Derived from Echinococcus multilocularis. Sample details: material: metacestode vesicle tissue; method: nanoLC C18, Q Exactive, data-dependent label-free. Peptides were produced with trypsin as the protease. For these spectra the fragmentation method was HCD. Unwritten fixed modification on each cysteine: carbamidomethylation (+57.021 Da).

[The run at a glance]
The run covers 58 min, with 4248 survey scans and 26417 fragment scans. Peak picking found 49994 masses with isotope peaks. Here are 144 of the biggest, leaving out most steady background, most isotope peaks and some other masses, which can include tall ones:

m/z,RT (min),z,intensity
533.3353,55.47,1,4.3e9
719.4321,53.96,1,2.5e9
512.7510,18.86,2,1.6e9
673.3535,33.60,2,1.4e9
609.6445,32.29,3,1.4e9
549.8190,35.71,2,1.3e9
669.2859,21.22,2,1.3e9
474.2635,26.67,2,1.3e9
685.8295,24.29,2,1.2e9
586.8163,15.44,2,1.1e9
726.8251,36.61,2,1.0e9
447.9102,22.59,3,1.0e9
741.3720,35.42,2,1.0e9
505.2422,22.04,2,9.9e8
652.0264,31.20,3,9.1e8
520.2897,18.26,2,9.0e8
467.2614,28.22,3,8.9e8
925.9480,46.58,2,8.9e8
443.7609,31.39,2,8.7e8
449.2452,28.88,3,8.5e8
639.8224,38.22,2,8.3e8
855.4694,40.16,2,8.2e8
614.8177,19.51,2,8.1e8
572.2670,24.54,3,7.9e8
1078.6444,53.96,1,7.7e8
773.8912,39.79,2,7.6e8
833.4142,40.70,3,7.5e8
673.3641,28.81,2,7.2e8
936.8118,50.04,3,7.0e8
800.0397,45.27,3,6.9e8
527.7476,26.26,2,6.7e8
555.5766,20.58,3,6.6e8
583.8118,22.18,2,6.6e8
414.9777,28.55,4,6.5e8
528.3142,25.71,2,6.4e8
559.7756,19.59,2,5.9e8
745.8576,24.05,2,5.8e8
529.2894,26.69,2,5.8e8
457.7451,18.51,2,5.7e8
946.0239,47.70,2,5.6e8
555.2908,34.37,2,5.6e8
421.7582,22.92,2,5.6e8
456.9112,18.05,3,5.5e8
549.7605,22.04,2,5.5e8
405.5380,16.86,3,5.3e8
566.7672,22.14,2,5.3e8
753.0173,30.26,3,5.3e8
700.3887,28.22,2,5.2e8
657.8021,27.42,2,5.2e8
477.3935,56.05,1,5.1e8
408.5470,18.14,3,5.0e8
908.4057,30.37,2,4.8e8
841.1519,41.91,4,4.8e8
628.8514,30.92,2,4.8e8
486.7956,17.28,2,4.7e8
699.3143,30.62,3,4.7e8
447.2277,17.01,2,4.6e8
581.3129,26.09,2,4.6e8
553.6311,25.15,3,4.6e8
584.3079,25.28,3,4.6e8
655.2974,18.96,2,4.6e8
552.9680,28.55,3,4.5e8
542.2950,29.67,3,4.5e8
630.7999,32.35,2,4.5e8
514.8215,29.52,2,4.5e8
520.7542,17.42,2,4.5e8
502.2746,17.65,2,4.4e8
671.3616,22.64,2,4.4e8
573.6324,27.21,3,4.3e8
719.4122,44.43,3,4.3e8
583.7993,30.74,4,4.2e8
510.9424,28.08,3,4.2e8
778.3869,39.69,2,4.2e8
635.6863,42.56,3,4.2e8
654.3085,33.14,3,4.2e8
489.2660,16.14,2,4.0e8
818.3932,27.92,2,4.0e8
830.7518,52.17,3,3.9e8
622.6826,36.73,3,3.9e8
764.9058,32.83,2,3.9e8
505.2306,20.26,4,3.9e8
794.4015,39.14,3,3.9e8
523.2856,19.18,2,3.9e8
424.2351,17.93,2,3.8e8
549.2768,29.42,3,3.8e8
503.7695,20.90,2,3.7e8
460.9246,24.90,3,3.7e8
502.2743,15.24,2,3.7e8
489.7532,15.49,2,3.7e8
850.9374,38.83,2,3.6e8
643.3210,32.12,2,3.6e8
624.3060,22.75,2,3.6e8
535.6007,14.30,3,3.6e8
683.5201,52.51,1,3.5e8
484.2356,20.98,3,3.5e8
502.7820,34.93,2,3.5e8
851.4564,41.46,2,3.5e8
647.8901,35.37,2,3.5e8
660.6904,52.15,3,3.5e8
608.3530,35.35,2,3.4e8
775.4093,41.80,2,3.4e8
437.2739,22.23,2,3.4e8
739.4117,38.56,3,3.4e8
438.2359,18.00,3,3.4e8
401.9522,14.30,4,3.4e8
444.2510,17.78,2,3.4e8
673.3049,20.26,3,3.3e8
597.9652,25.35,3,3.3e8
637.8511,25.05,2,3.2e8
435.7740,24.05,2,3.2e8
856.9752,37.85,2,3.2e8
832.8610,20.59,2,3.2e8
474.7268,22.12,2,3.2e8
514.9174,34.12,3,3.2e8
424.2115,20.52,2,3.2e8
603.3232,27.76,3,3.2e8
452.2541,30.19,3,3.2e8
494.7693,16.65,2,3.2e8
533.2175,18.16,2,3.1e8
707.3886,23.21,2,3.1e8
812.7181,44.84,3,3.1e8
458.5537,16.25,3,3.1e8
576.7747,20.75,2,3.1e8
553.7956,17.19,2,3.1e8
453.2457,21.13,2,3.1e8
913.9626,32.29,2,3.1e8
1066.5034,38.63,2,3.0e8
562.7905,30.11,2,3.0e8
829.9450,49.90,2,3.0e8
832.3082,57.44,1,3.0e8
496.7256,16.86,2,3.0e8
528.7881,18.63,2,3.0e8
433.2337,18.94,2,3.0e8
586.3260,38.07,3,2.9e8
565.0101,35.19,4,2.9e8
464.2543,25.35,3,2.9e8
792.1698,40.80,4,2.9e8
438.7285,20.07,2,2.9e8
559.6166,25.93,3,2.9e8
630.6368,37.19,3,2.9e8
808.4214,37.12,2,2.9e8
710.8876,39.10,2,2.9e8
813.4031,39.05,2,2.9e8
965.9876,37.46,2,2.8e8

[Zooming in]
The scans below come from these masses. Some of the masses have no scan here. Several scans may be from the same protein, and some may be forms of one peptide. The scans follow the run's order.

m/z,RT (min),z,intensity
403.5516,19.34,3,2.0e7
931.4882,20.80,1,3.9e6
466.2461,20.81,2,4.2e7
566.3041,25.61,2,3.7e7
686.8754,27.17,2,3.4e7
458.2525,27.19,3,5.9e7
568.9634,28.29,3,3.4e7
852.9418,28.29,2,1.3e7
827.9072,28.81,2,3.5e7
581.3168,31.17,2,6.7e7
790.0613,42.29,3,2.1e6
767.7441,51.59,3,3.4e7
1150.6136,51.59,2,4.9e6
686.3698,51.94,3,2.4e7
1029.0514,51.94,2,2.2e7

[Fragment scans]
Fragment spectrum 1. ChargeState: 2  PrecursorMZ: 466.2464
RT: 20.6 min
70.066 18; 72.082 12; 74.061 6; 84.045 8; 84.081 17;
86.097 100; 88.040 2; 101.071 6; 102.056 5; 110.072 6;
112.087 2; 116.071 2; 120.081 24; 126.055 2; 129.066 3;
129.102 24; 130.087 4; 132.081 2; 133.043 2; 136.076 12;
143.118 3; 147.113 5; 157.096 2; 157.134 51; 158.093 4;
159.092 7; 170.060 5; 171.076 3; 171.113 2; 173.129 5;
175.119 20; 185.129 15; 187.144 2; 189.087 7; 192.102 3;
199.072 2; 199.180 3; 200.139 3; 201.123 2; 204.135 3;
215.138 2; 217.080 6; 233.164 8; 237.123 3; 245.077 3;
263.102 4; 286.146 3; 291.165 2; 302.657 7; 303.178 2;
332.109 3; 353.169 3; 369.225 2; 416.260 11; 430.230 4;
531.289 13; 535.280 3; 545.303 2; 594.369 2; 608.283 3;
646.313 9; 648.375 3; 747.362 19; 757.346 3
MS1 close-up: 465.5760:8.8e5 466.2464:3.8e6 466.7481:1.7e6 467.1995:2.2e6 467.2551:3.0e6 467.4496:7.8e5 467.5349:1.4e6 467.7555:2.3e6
Peptide: ALTDDLQR
Posterior probability: 99%
Labelled peaks: immonium T at 74.061, immonium Q-NH3 at 84.045, immonium L/I at 86.097, immonium D at 88.040, immonium Q at 101.071, immonium R-NH3 at 112.087, a2 at 157.134, y1-NH3 at 158.093, y1 at 175.119, b2 at 185.129, LT-CO internal at 187.144, TD-CO internal at 189.087, TD-H2O internal at 199.072, LT internal at 215.138, TD internal at 217.080, y2 at 303.178, TDD internal at 332.109, y3 at 416.260, y4 at 531.289, y5 at 646.313, y6 at 747.362

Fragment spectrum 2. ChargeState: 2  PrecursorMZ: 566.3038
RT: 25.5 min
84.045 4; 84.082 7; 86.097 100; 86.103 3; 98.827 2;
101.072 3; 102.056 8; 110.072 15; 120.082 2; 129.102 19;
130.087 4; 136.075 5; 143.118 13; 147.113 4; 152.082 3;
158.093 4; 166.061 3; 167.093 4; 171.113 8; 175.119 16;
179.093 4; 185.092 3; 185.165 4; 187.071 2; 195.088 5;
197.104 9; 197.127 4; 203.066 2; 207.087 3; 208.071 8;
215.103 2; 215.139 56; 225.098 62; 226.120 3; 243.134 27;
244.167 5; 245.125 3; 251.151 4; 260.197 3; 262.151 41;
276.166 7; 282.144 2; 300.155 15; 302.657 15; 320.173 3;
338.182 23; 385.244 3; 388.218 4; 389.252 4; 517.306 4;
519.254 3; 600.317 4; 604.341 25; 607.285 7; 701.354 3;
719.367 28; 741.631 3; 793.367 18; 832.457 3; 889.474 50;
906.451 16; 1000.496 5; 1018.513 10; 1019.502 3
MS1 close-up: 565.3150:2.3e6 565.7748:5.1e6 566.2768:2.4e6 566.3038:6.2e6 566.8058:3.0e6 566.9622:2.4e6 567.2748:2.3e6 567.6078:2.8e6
Peptide: LEGLDSQLTR
Posterior probability: 99%
Labelled peaks: immonium E-H2O at 84.045, immonium L/I at 86.097, immonium Q at 101.072, immonium E at 102.056, GL-CO internal at 143.118, y1-NH3 at 158.093, GL internal at 171.113, y1 at 175.119, EG internal at 187.071, DS internal at 203.066, a2 at 215.139, b2 at 243.134, y2 at 276.166, b3-H2O at 282.144, b3 at 300.155, y3 at 389.252, y4 at 517.306, y5 at 604.341, y6-H2O at 701.354, y6 at 719.367, y7 at 832.457, y8 at 889.474, y9-H2O at 1000.496, y9 at 1018.513
Further peaks fit a co-eluting peptide: SHLWMVDSR (2+), giving b2 at 225.098, y2 at 262.151, b3 at 338.182, y5 at 607.285, y6 at 793.367, y7 at 906.451

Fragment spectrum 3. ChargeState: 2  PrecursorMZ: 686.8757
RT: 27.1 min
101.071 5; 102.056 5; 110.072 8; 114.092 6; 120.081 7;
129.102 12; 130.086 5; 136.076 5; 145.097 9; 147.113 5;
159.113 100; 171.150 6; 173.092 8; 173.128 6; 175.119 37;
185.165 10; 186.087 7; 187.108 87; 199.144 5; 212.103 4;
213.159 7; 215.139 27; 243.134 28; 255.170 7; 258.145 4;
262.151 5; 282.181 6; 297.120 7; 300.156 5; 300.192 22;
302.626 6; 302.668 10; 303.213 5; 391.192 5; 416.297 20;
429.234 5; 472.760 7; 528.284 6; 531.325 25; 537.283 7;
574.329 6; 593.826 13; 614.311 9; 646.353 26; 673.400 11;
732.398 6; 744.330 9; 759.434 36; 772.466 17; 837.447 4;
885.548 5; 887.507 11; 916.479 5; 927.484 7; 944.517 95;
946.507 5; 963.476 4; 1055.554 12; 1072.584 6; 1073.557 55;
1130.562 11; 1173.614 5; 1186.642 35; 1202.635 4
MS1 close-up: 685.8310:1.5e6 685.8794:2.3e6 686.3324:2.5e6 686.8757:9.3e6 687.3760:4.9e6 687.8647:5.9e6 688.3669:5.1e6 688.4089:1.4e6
Peptide: SVLEGQLDDLKR
Posterior probability: 99%
Labelled peaks: immonium Q at 101.071, immonium E at 102.056, a2 at 159.113, y1 at 175.119, VL-CO internal at 185.165, GQ internal at 186.087, b2 at 187.108, VL internal at 213.159, LE-CO internal at 215.139, LE internal at 243.134, b3-H2O at 282.181, LEG internal at 300.156, b3 at 300.192, y2 at 303.213, y3 at 416.297, b4 at 429.234, y8^2+ at 472.760, y4 at 531.325, y9^2+ at 537.283, y10^2+ at 593.826, b6 at 614.311, y5 at 646.353, y6 at 759.434, y8-NH3 at 927.484, y8 at 944.517, y9-H2O at 1055.554, y9 at 1073.557, y10 at 1186.642
Further peaks fit a co-eluting peptide: TADSDIVVVTAGAR (2+), giving b2 at 173.092, y6 at 574.329, y7 at 673.400, y8 at 772.466, y9 at 885.548, y12 at 1202.635

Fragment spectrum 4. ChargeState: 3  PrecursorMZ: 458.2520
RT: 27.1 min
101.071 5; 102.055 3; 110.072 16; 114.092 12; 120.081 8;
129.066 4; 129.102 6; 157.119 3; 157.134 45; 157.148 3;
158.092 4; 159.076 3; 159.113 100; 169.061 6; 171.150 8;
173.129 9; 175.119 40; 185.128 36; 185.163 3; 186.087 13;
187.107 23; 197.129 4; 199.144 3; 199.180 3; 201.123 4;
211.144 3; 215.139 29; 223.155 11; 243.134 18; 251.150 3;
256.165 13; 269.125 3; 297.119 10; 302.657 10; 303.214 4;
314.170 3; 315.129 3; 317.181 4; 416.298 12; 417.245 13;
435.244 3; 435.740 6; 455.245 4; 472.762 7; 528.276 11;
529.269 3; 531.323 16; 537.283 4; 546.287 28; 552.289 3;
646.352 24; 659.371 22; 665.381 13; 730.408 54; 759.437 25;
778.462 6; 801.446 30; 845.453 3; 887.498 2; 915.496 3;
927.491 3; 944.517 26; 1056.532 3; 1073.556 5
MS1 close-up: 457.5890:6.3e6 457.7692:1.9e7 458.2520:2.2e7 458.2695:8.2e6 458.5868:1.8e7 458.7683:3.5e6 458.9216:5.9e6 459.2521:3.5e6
Same neutral mass as scan 3, at another charge and at about the same time. Recurring here: that scan's y3, y4, y5, y6, y8, y8^2+, y9 and y9^2+.
Peptide: SVLEGQLDDLKR
Posterior probability: 99%
Labelled peaks: immonium Q at 101.071, immonium E at 102.055, y1-NH3 at 158.092, a2 at 159.113, y1 at 175.119, b2 at 187.107, EGQ-H2O internal at 297.119, y2 at 303.214, EGQ internal at 315.129, y3 at 416.298, y7-H2O^2+ at 435.244, y7-NH3^2+ at 435.740, y8^2+ at 472.762, y9-H2O^2+ at 528.276, y4 at 531.323, y9^2+ at 537.283, y5 at 646.352, y6 at 759.437, y7 at 887.498, y8-NH3 at 927.491, y8 at 944.517, y9-NH3 at 1056.532, y9 at 1073.556
Further peaks fit a co-eluting peptide: LAALELER (2+), giving b2 at 185.128, b3 at 256.165, y3 at 417.245, y4 at 546.287, y5 at 659.371, y6 at 730.408, y7 at 801.446

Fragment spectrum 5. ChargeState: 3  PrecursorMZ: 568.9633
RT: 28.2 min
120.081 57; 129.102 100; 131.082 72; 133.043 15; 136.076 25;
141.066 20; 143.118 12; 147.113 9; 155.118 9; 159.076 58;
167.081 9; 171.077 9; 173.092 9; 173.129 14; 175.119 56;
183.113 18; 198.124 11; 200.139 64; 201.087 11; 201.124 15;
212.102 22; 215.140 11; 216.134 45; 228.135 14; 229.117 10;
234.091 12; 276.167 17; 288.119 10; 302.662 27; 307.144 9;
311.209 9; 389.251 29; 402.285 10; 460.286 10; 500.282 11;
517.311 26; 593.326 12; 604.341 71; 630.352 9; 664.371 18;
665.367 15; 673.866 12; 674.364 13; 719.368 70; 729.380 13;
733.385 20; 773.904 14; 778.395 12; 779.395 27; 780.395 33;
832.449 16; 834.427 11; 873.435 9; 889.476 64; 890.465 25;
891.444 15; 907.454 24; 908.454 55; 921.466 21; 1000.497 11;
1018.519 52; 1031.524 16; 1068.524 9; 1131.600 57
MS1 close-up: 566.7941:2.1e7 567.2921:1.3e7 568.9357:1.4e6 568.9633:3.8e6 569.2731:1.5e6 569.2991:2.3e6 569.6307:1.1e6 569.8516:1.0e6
Relative to scan 2, the neutral mass is about 573.28 Da heavier. Shared peaks include that scan's y2, y3, y4, y5, y6, y7, y8 and y9. Moved by the same mass: that scan's b3 to 873.435 (b9 here).
Peptide: ASAESKLEGLDSQLTR
Posterior probability: 99%
Labelled peaks: a2 at 131.082, b2-H2O at 141.066, b2 at 159.076, AE-CO internal at 173.092, y1 at 175.119, SK-H2O internal at 198.124, AE internal at 201.087, LD-CO internal at 201.124, b3-H2O at 212.102, LT internal at 215.140, SK internal at 216.134, LD internal at 229.117, y2 at 276.167, SAE internal at 288.119, y3 at 389.251, y4-NH3 at 500.282, y4 at 517.311, y5 at 604.341, y11^2+ at 630.352, y12^2+ at 673.866, y12^2+ isotope at 674.364, y6 at 719.368, y13-H2O^2+ at 729.380, y14^2+ at 773.904, y7 at 832.449, b9 at 873.435, y8 at 889.476, y9-H2O at 1000.497, y9 at 1018.519, y10 at 1131.600

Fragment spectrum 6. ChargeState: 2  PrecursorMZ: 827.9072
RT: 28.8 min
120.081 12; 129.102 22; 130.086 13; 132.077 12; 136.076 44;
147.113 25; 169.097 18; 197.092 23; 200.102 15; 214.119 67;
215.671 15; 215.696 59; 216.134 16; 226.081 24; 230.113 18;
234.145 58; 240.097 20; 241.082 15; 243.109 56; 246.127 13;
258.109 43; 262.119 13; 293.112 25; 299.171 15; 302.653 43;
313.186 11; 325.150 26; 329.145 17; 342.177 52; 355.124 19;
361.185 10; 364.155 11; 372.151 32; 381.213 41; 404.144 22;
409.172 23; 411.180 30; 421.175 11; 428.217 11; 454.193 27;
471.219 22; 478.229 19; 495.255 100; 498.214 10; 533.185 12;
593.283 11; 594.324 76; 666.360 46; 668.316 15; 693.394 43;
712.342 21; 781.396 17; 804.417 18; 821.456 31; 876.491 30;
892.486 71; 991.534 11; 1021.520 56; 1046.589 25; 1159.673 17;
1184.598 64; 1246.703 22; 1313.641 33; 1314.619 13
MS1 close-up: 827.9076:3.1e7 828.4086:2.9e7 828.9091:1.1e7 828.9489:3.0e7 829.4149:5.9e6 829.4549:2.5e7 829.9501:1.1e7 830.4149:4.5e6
Peptide: VNQEYEAQVVNFSK
Posterior probability: 99%
Labelled peaks: immonium F at 120.081, y1-H2O at 129.102, y1-NH3 at 130.086, immonium Y at 136.076, y1 at 147.113, b2-NH3 at 197.092, AQ internal at 200.102, b2 at 214.119, y2-H2O at 216.134, QE-CO internal at 230.113, y2 at 234.145, QE-H2O internal at 240.097, NQ internal at 243.109, QE internal at 258.109, NF internal at 262.119, EY internal at 293.112, AQV internal at 299.171, VVN internal at 313.186, b3-NH3 at 325.150, EAQ internal at 329.145, b3 at 342.177, VNF internal at 361.185, NQE internal at 372.151, y3 at 381.213, b4-NH3 at 454.193, b4 at 471.219, y4-NH3 at 478.229, y4 at 495.255, y5 at 594.324, y6 at 693.394, y12-H2O^2+ at 712.342, y7-NH3 at 804.417, y7 at 821.456, y8 at 892.486, y9 at 1021.520, y10 at 1184.598, y11 at 1313.641

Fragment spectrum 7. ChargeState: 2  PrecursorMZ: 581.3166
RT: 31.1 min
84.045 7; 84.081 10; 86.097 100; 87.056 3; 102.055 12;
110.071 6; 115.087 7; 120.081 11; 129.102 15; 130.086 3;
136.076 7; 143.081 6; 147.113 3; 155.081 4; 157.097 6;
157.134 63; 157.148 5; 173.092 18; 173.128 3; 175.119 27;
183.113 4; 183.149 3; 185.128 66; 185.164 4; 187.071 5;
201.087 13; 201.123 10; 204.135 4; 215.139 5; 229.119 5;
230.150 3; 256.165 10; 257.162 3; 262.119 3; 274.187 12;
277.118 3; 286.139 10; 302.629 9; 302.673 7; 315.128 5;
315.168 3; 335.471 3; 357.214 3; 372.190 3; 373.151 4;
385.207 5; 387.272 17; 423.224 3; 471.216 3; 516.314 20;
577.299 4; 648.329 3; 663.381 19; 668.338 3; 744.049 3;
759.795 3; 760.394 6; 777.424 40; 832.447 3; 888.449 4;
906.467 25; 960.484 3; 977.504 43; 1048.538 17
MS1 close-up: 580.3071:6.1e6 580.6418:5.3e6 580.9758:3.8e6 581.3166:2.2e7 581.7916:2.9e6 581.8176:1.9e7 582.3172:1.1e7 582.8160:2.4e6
Peptide: LAAENFELVR
Posterior probability: 99%
Labelled peaks: immonium E-H2O at 84.045, immonium L/I at 86.097, immonium N at 87.056, immonium E at 102.055, AA-CO internal at 115.087, immonium F at 120.081, AA internal at 143.081, a2 at 157.134, AE-CO internal at 173.092, y1 at 175.119, b2 at 185.128, AE internal at 201.087, b3 at 256.165, y2-NH3 at 257.162, NF internal at 262.119, y2 at 274.187, FE internal at 277.118, AEN internal at 315.128, a4 at 357.214, b4 at 385.207, y3 at 387.272, y4 at 516.314, y5 at 663.381, y6-NH3 at 760.394, y6 at 777.424, b8 at 888.449, y7 at 906.467, y8-NH3 at 960.484, y8 at 977.504, y9 at 1048.538

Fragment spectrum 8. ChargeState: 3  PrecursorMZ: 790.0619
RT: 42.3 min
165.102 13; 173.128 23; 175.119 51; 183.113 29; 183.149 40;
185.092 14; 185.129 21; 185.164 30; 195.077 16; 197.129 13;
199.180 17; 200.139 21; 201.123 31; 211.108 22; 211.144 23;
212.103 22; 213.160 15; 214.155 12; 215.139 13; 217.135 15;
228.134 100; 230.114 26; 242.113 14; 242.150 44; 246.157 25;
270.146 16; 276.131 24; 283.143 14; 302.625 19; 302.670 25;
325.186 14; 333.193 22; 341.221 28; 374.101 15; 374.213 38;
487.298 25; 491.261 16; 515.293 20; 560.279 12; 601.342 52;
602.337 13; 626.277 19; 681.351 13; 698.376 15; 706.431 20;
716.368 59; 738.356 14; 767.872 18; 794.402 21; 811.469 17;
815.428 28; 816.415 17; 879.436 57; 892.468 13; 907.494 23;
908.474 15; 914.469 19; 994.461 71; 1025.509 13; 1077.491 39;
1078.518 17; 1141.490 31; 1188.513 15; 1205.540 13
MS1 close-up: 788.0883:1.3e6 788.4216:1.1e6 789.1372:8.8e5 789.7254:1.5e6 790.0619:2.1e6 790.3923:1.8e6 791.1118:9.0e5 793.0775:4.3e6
Peptide: LNLQTQLSSLQM[+15.9949]DYDNLQAR as its M+1 isotope
Posterior probability: 99%
Labelled peaks: LS-CO internal at 173.128, y1 at 175.119, LS-H2O internal at 183.113, a2 at 200.139, LS internal at 201.123, b2-NH3 at 211.108, QT-H2O internal at 212.103, LQ-CO internal at 214.155, b2 at 228.134, QT internal at 230.114, LQ internal at 242.150, y2 at 246.157, b3 at 341.221, y3 at 374.213, y4 at 487.298, y5 at 601.342, y10-H2O^2+ at 626.277, b6-NH3 at 681.351, b6 at 698.376, y6 at 716.368, b7 at 811.469, y7 at 879.436, y8 at 994.461, y9-CH4SO at 1077.491, y9 at 1141.490

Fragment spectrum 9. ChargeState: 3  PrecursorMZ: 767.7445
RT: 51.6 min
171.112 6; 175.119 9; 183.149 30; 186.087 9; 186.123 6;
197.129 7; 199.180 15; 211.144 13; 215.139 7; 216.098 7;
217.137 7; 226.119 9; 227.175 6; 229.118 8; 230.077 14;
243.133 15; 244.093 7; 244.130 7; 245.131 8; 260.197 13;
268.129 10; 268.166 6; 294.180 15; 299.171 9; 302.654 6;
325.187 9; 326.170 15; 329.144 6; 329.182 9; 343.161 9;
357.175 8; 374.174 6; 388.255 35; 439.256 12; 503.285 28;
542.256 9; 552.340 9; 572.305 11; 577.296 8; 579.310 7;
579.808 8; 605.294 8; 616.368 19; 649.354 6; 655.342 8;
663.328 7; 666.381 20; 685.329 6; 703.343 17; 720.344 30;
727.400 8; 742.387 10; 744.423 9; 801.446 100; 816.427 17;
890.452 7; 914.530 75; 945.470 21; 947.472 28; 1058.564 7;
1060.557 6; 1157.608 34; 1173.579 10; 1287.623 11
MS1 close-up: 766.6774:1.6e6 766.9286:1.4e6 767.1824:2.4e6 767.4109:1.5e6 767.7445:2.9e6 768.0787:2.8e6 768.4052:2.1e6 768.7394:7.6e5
Peptide: DKSQLMLEIDNVLGQLDGALK as its M+1 isotope
Posterior probability: 99%
Labelled peaks: LG internal at 171.112, GQ internal at 186.087, LE-CO internal at 215.139, SQ internal at 216.098, LM-CO internal at 217.137, b2-H2O at 226.119, ID internal at 229.118, DN internal at 230.077, LE internal at 243.133, DGA internal at 244.093, b2 at 244.130, LM internal at 245.131, y2 at 260.197, LGQ internal at 299.171, DNV internal at 329.144, SQL internal at 329.182, IDN internal at 343.161, QLD internal at 357.175, MLE internal at 374.174, y4 at 388.255, y5 at 503.285, b5 at 572.305, y6 at 616.368, b6-H2O at 685.329, b6 at 703.343, y7-NH3 at 727.400, y7 at 744.423, y8 at 801.446, b7 at 816.427, y9 at 914.530, b8 at 945.470, b10 at 1173.579, b11 at 1287.623

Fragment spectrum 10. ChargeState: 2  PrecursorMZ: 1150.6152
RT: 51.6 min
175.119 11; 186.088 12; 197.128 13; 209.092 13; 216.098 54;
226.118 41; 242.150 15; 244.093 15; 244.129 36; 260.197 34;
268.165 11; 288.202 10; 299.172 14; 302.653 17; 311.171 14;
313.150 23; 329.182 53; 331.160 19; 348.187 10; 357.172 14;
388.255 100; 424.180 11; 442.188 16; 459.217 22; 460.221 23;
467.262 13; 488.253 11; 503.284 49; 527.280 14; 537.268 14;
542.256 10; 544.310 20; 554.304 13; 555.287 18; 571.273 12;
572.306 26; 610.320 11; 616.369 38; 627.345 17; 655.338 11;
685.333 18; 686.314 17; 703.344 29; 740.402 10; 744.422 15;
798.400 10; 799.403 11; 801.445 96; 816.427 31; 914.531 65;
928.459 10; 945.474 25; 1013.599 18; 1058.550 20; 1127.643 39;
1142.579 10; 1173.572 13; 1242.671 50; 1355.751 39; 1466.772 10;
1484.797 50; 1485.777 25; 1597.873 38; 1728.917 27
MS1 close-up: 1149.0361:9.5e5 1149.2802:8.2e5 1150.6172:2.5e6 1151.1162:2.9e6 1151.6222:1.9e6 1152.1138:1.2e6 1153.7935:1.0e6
Peptide: DKSQLMLEIDNVLGQLDGALK
Posterior probability: 99%
Labelled peaks: GQ internal at 186.088, SQ internal at 216.098, b2-H2O at 226.118, QL internal at 242.150, DGA internal at 244.093, b2 at 244.129, y2 at 260.197, LGQ internal at 299.172, SQL-H2O internal at 311.171, b3-H2O at 313.150, SQL internal at 329.182, b3 at 331.160, y4 at 388.255, b4-NH3 at 442.188, b4 at 459.217, SQLM internal at 460.221, y5 at 503.284, a5 at 544.310, b5 at 572.306, y6 at 616.369, b6-H2O at 685.333, b6-NH3 at 686.314, b6 at 703.344, y7 at 744.422, b7-NH3 at 799.403, y8 at 801.445, b7 at 816.427, y9 at 914.531, b8 at 945.474, y10 at 1013.599, b9 at 1058.550, y11 at 1127.643, b10 at 1173.572, y12 at 1242.671, y13 at 1355.751, y14-H2O at 1466.772, y14 at 1484.797, y15 at 1597.873, y16 at 1728.917

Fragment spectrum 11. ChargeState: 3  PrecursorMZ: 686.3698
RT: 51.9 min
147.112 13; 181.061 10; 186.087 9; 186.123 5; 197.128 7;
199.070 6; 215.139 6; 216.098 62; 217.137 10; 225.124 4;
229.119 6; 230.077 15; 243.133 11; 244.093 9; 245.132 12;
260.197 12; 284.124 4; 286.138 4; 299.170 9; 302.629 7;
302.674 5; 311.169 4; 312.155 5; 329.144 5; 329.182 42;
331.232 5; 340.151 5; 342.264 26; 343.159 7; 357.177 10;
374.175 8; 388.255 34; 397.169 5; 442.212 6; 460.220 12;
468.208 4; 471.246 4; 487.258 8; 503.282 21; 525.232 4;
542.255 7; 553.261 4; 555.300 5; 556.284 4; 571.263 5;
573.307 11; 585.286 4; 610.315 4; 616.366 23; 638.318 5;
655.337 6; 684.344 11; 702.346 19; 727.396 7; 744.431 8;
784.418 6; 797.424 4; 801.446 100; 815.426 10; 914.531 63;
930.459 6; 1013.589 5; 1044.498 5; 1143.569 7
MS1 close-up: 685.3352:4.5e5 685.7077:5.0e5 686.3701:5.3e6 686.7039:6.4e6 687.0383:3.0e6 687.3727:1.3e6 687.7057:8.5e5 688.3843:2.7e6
Compared with scan 10, this peptide measures about 243.13 Da lighter. The peaks in common include scan 10's y2, y4, y5, y6, y7, y8, y9 and y10. Shifted by that mass: that scan's b5 to 329.182 (b3 here), b6 to 460.220 (b4 here), b7 to 573.307 (b5 here), b8 to 702.346 (b6 here), b9 to 815.426 (b7 here).
Peptide: SQLMLEIDNVLGQLDGALK
Posterior probability: 99%
Labelled peaks: y1 at 147.112, GQ internal at 186.087, b2-NH3 at 199.070, LE-CO internal at 215.139, b2 at 216.098, LM-CO internal at 217.137, LE-H2O internal at 225.124, ID internal at 229.119, DN internal at 230.077, LE internal at 243.133, DGA internal at 244.093, LM internal at 245.132, y2 at 260.197, LDG internal at 286.138, LGQ internal at 299.170, b3-H2O at 311.169, b3-NH3 at 312.155, DNV internal at 329.144, b3 at 329.182, y3 at 331.232, IDN internal at 343.159, QLD internal at 357.177, MLE internal at 374.175, y4 at 388.255, b4-H2O at 442.212, b4 at 460.220, LEID internal at 471.246, LMLE internal at 487.258, y5 at 503.282, b5-H2O at 555.300, b5-NH3 at 556.284, b5 at 573.307, y6 at 616.366, b6-H2O at 684.344, b6 at 702.346, y7-NH3 at 727.396, y7 at 744.431, y8-NH3 at 784.418, b7-H2O at 797.424, y8 at 801.446, b7 at 815.426, y9 at 914.531, b8 at 930.459, y10 at 1013.589, b9 at 1044.498, b10 at 1143.569

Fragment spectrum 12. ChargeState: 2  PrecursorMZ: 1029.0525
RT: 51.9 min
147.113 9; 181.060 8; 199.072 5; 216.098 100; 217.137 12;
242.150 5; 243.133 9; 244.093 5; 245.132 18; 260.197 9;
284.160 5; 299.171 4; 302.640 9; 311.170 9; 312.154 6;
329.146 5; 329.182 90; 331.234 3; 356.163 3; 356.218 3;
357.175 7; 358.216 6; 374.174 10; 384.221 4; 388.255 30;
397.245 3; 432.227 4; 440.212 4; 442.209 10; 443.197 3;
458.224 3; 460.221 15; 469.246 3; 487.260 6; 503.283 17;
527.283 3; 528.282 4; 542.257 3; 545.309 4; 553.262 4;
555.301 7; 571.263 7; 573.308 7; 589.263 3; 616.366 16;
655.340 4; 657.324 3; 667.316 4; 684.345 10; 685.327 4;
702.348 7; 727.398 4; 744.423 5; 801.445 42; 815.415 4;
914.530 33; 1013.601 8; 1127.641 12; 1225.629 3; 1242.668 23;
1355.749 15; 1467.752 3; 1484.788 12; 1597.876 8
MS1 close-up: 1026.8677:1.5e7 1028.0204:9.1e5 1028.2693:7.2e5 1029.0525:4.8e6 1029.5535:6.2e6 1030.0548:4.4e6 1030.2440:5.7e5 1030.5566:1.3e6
Same neutral mass as scan 11, at another charge and at about the same time. Shared peaks include scan 11's y3, y4, y5, y6, y7, y8, y9 and y10.
Peptide: SQLMLEIDNVLGQLDGALK
Posterior probability: 99%
Labelled peaks: y1 at 147.113, b2-NH3 at 199.072, b2 at 216.098, LM-CO internal at 217.137, QL internal at 242.150, LE internal at 243.133, DGA internal at 244.093, LM internal at 245.132, y2 at 260.197, LGQ internal at 299.171, b3-H2O at 311.170, b3-NH3 at 312.154, DNV internal at 329.146, b3 at 329.182, y3 at 331.234, MLE-H2O internal at 356.163, LEI internal at 356.218, QLD internal at 357.175, LML internal at 358.216, MLE internal at 374.174, NVLG internal at 384.221, y4 at 388.255, a4 at 432.227, b4-H2O at 442.209, b4-NH3 at 443.197, b4 at 460.221, LMLE internal at 487.260, y5 at 503.283, a5 at 545.309, b5-H2O at 555.301, b5 at 573.308, y6 at 616.366, b6-H2O at 684.345, b6-NH3 at 685.327, b6 at 702.348, y7-NH3 at 727.398, y7 at 744.423, y8 at 801.445, y9 at 914.530, y10 at 1013.601, y11 at 1127.641, y12 at 1242.668, y13 at 1355.749, y14 at 1484.788, y15 at 1597.876

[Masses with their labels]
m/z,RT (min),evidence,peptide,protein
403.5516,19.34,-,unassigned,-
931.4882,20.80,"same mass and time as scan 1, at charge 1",ALTDDLQR,Paramyosin (A0A068YCY6)
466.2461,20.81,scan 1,ALTDDLQR,Paramyosin (A0A068YCY6)
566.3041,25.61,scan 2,LEGLDSQLTR,Paramyosin (A0A068YCY6)
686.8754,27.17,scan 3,SVLEGQLDDLKR,Paramyosin (A0A068YCY6)
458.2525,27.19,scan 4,SVLEGQLDDLKR,Paramyosin (A0A068YCY6)
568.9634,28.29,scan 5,ASAESKLEGLDSQLTR,Paramyosin (A0A068YCY6)
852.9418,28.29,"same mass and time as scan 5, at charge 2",ASAESKLEGLDSQLTR,Paramyosin (A0A068YCY6)
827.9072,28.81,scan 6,VNQEYEAQVVNFSK,Paramyosin (A0A068YCY6)
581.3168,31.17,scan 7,LAAENFELVR,Paramyosin (A0A068YCY6)
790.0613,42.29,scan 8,LNLQTQLSSLQM[+15.9949]DYDNLQAR as its M+1 isotope,Paramyosin (A0A068YCY6)
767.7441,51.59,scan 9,DKSQLMLEIDNVLGQLDGALK as its M+1 isotope,Paramyosin (A0A068YCY6)
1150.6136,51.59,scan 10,DKSQLMLEIDNVLGQLDGALK,Paramyosin (A0A068YCY6)
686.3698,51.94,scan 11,SQLMLEIDNVLGQLDGALK,Paramyosin (A0A068YCY6)
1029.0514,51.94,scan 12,SQLMLEIDNVLGQLDGALK,Paramyosin (A0A068YCY6)

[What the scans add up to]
- Scans 1, 2, 3, 4, 5, 6, 7, 8, 9, 10, 11 and 12: 9 peptides of Paramyosin (EmuJ_000763300, A0A068YCY6). These scans cover residues 132-152, 155-170, 173-180, 192-215, 218-229 and 239-258 of its 863 residues.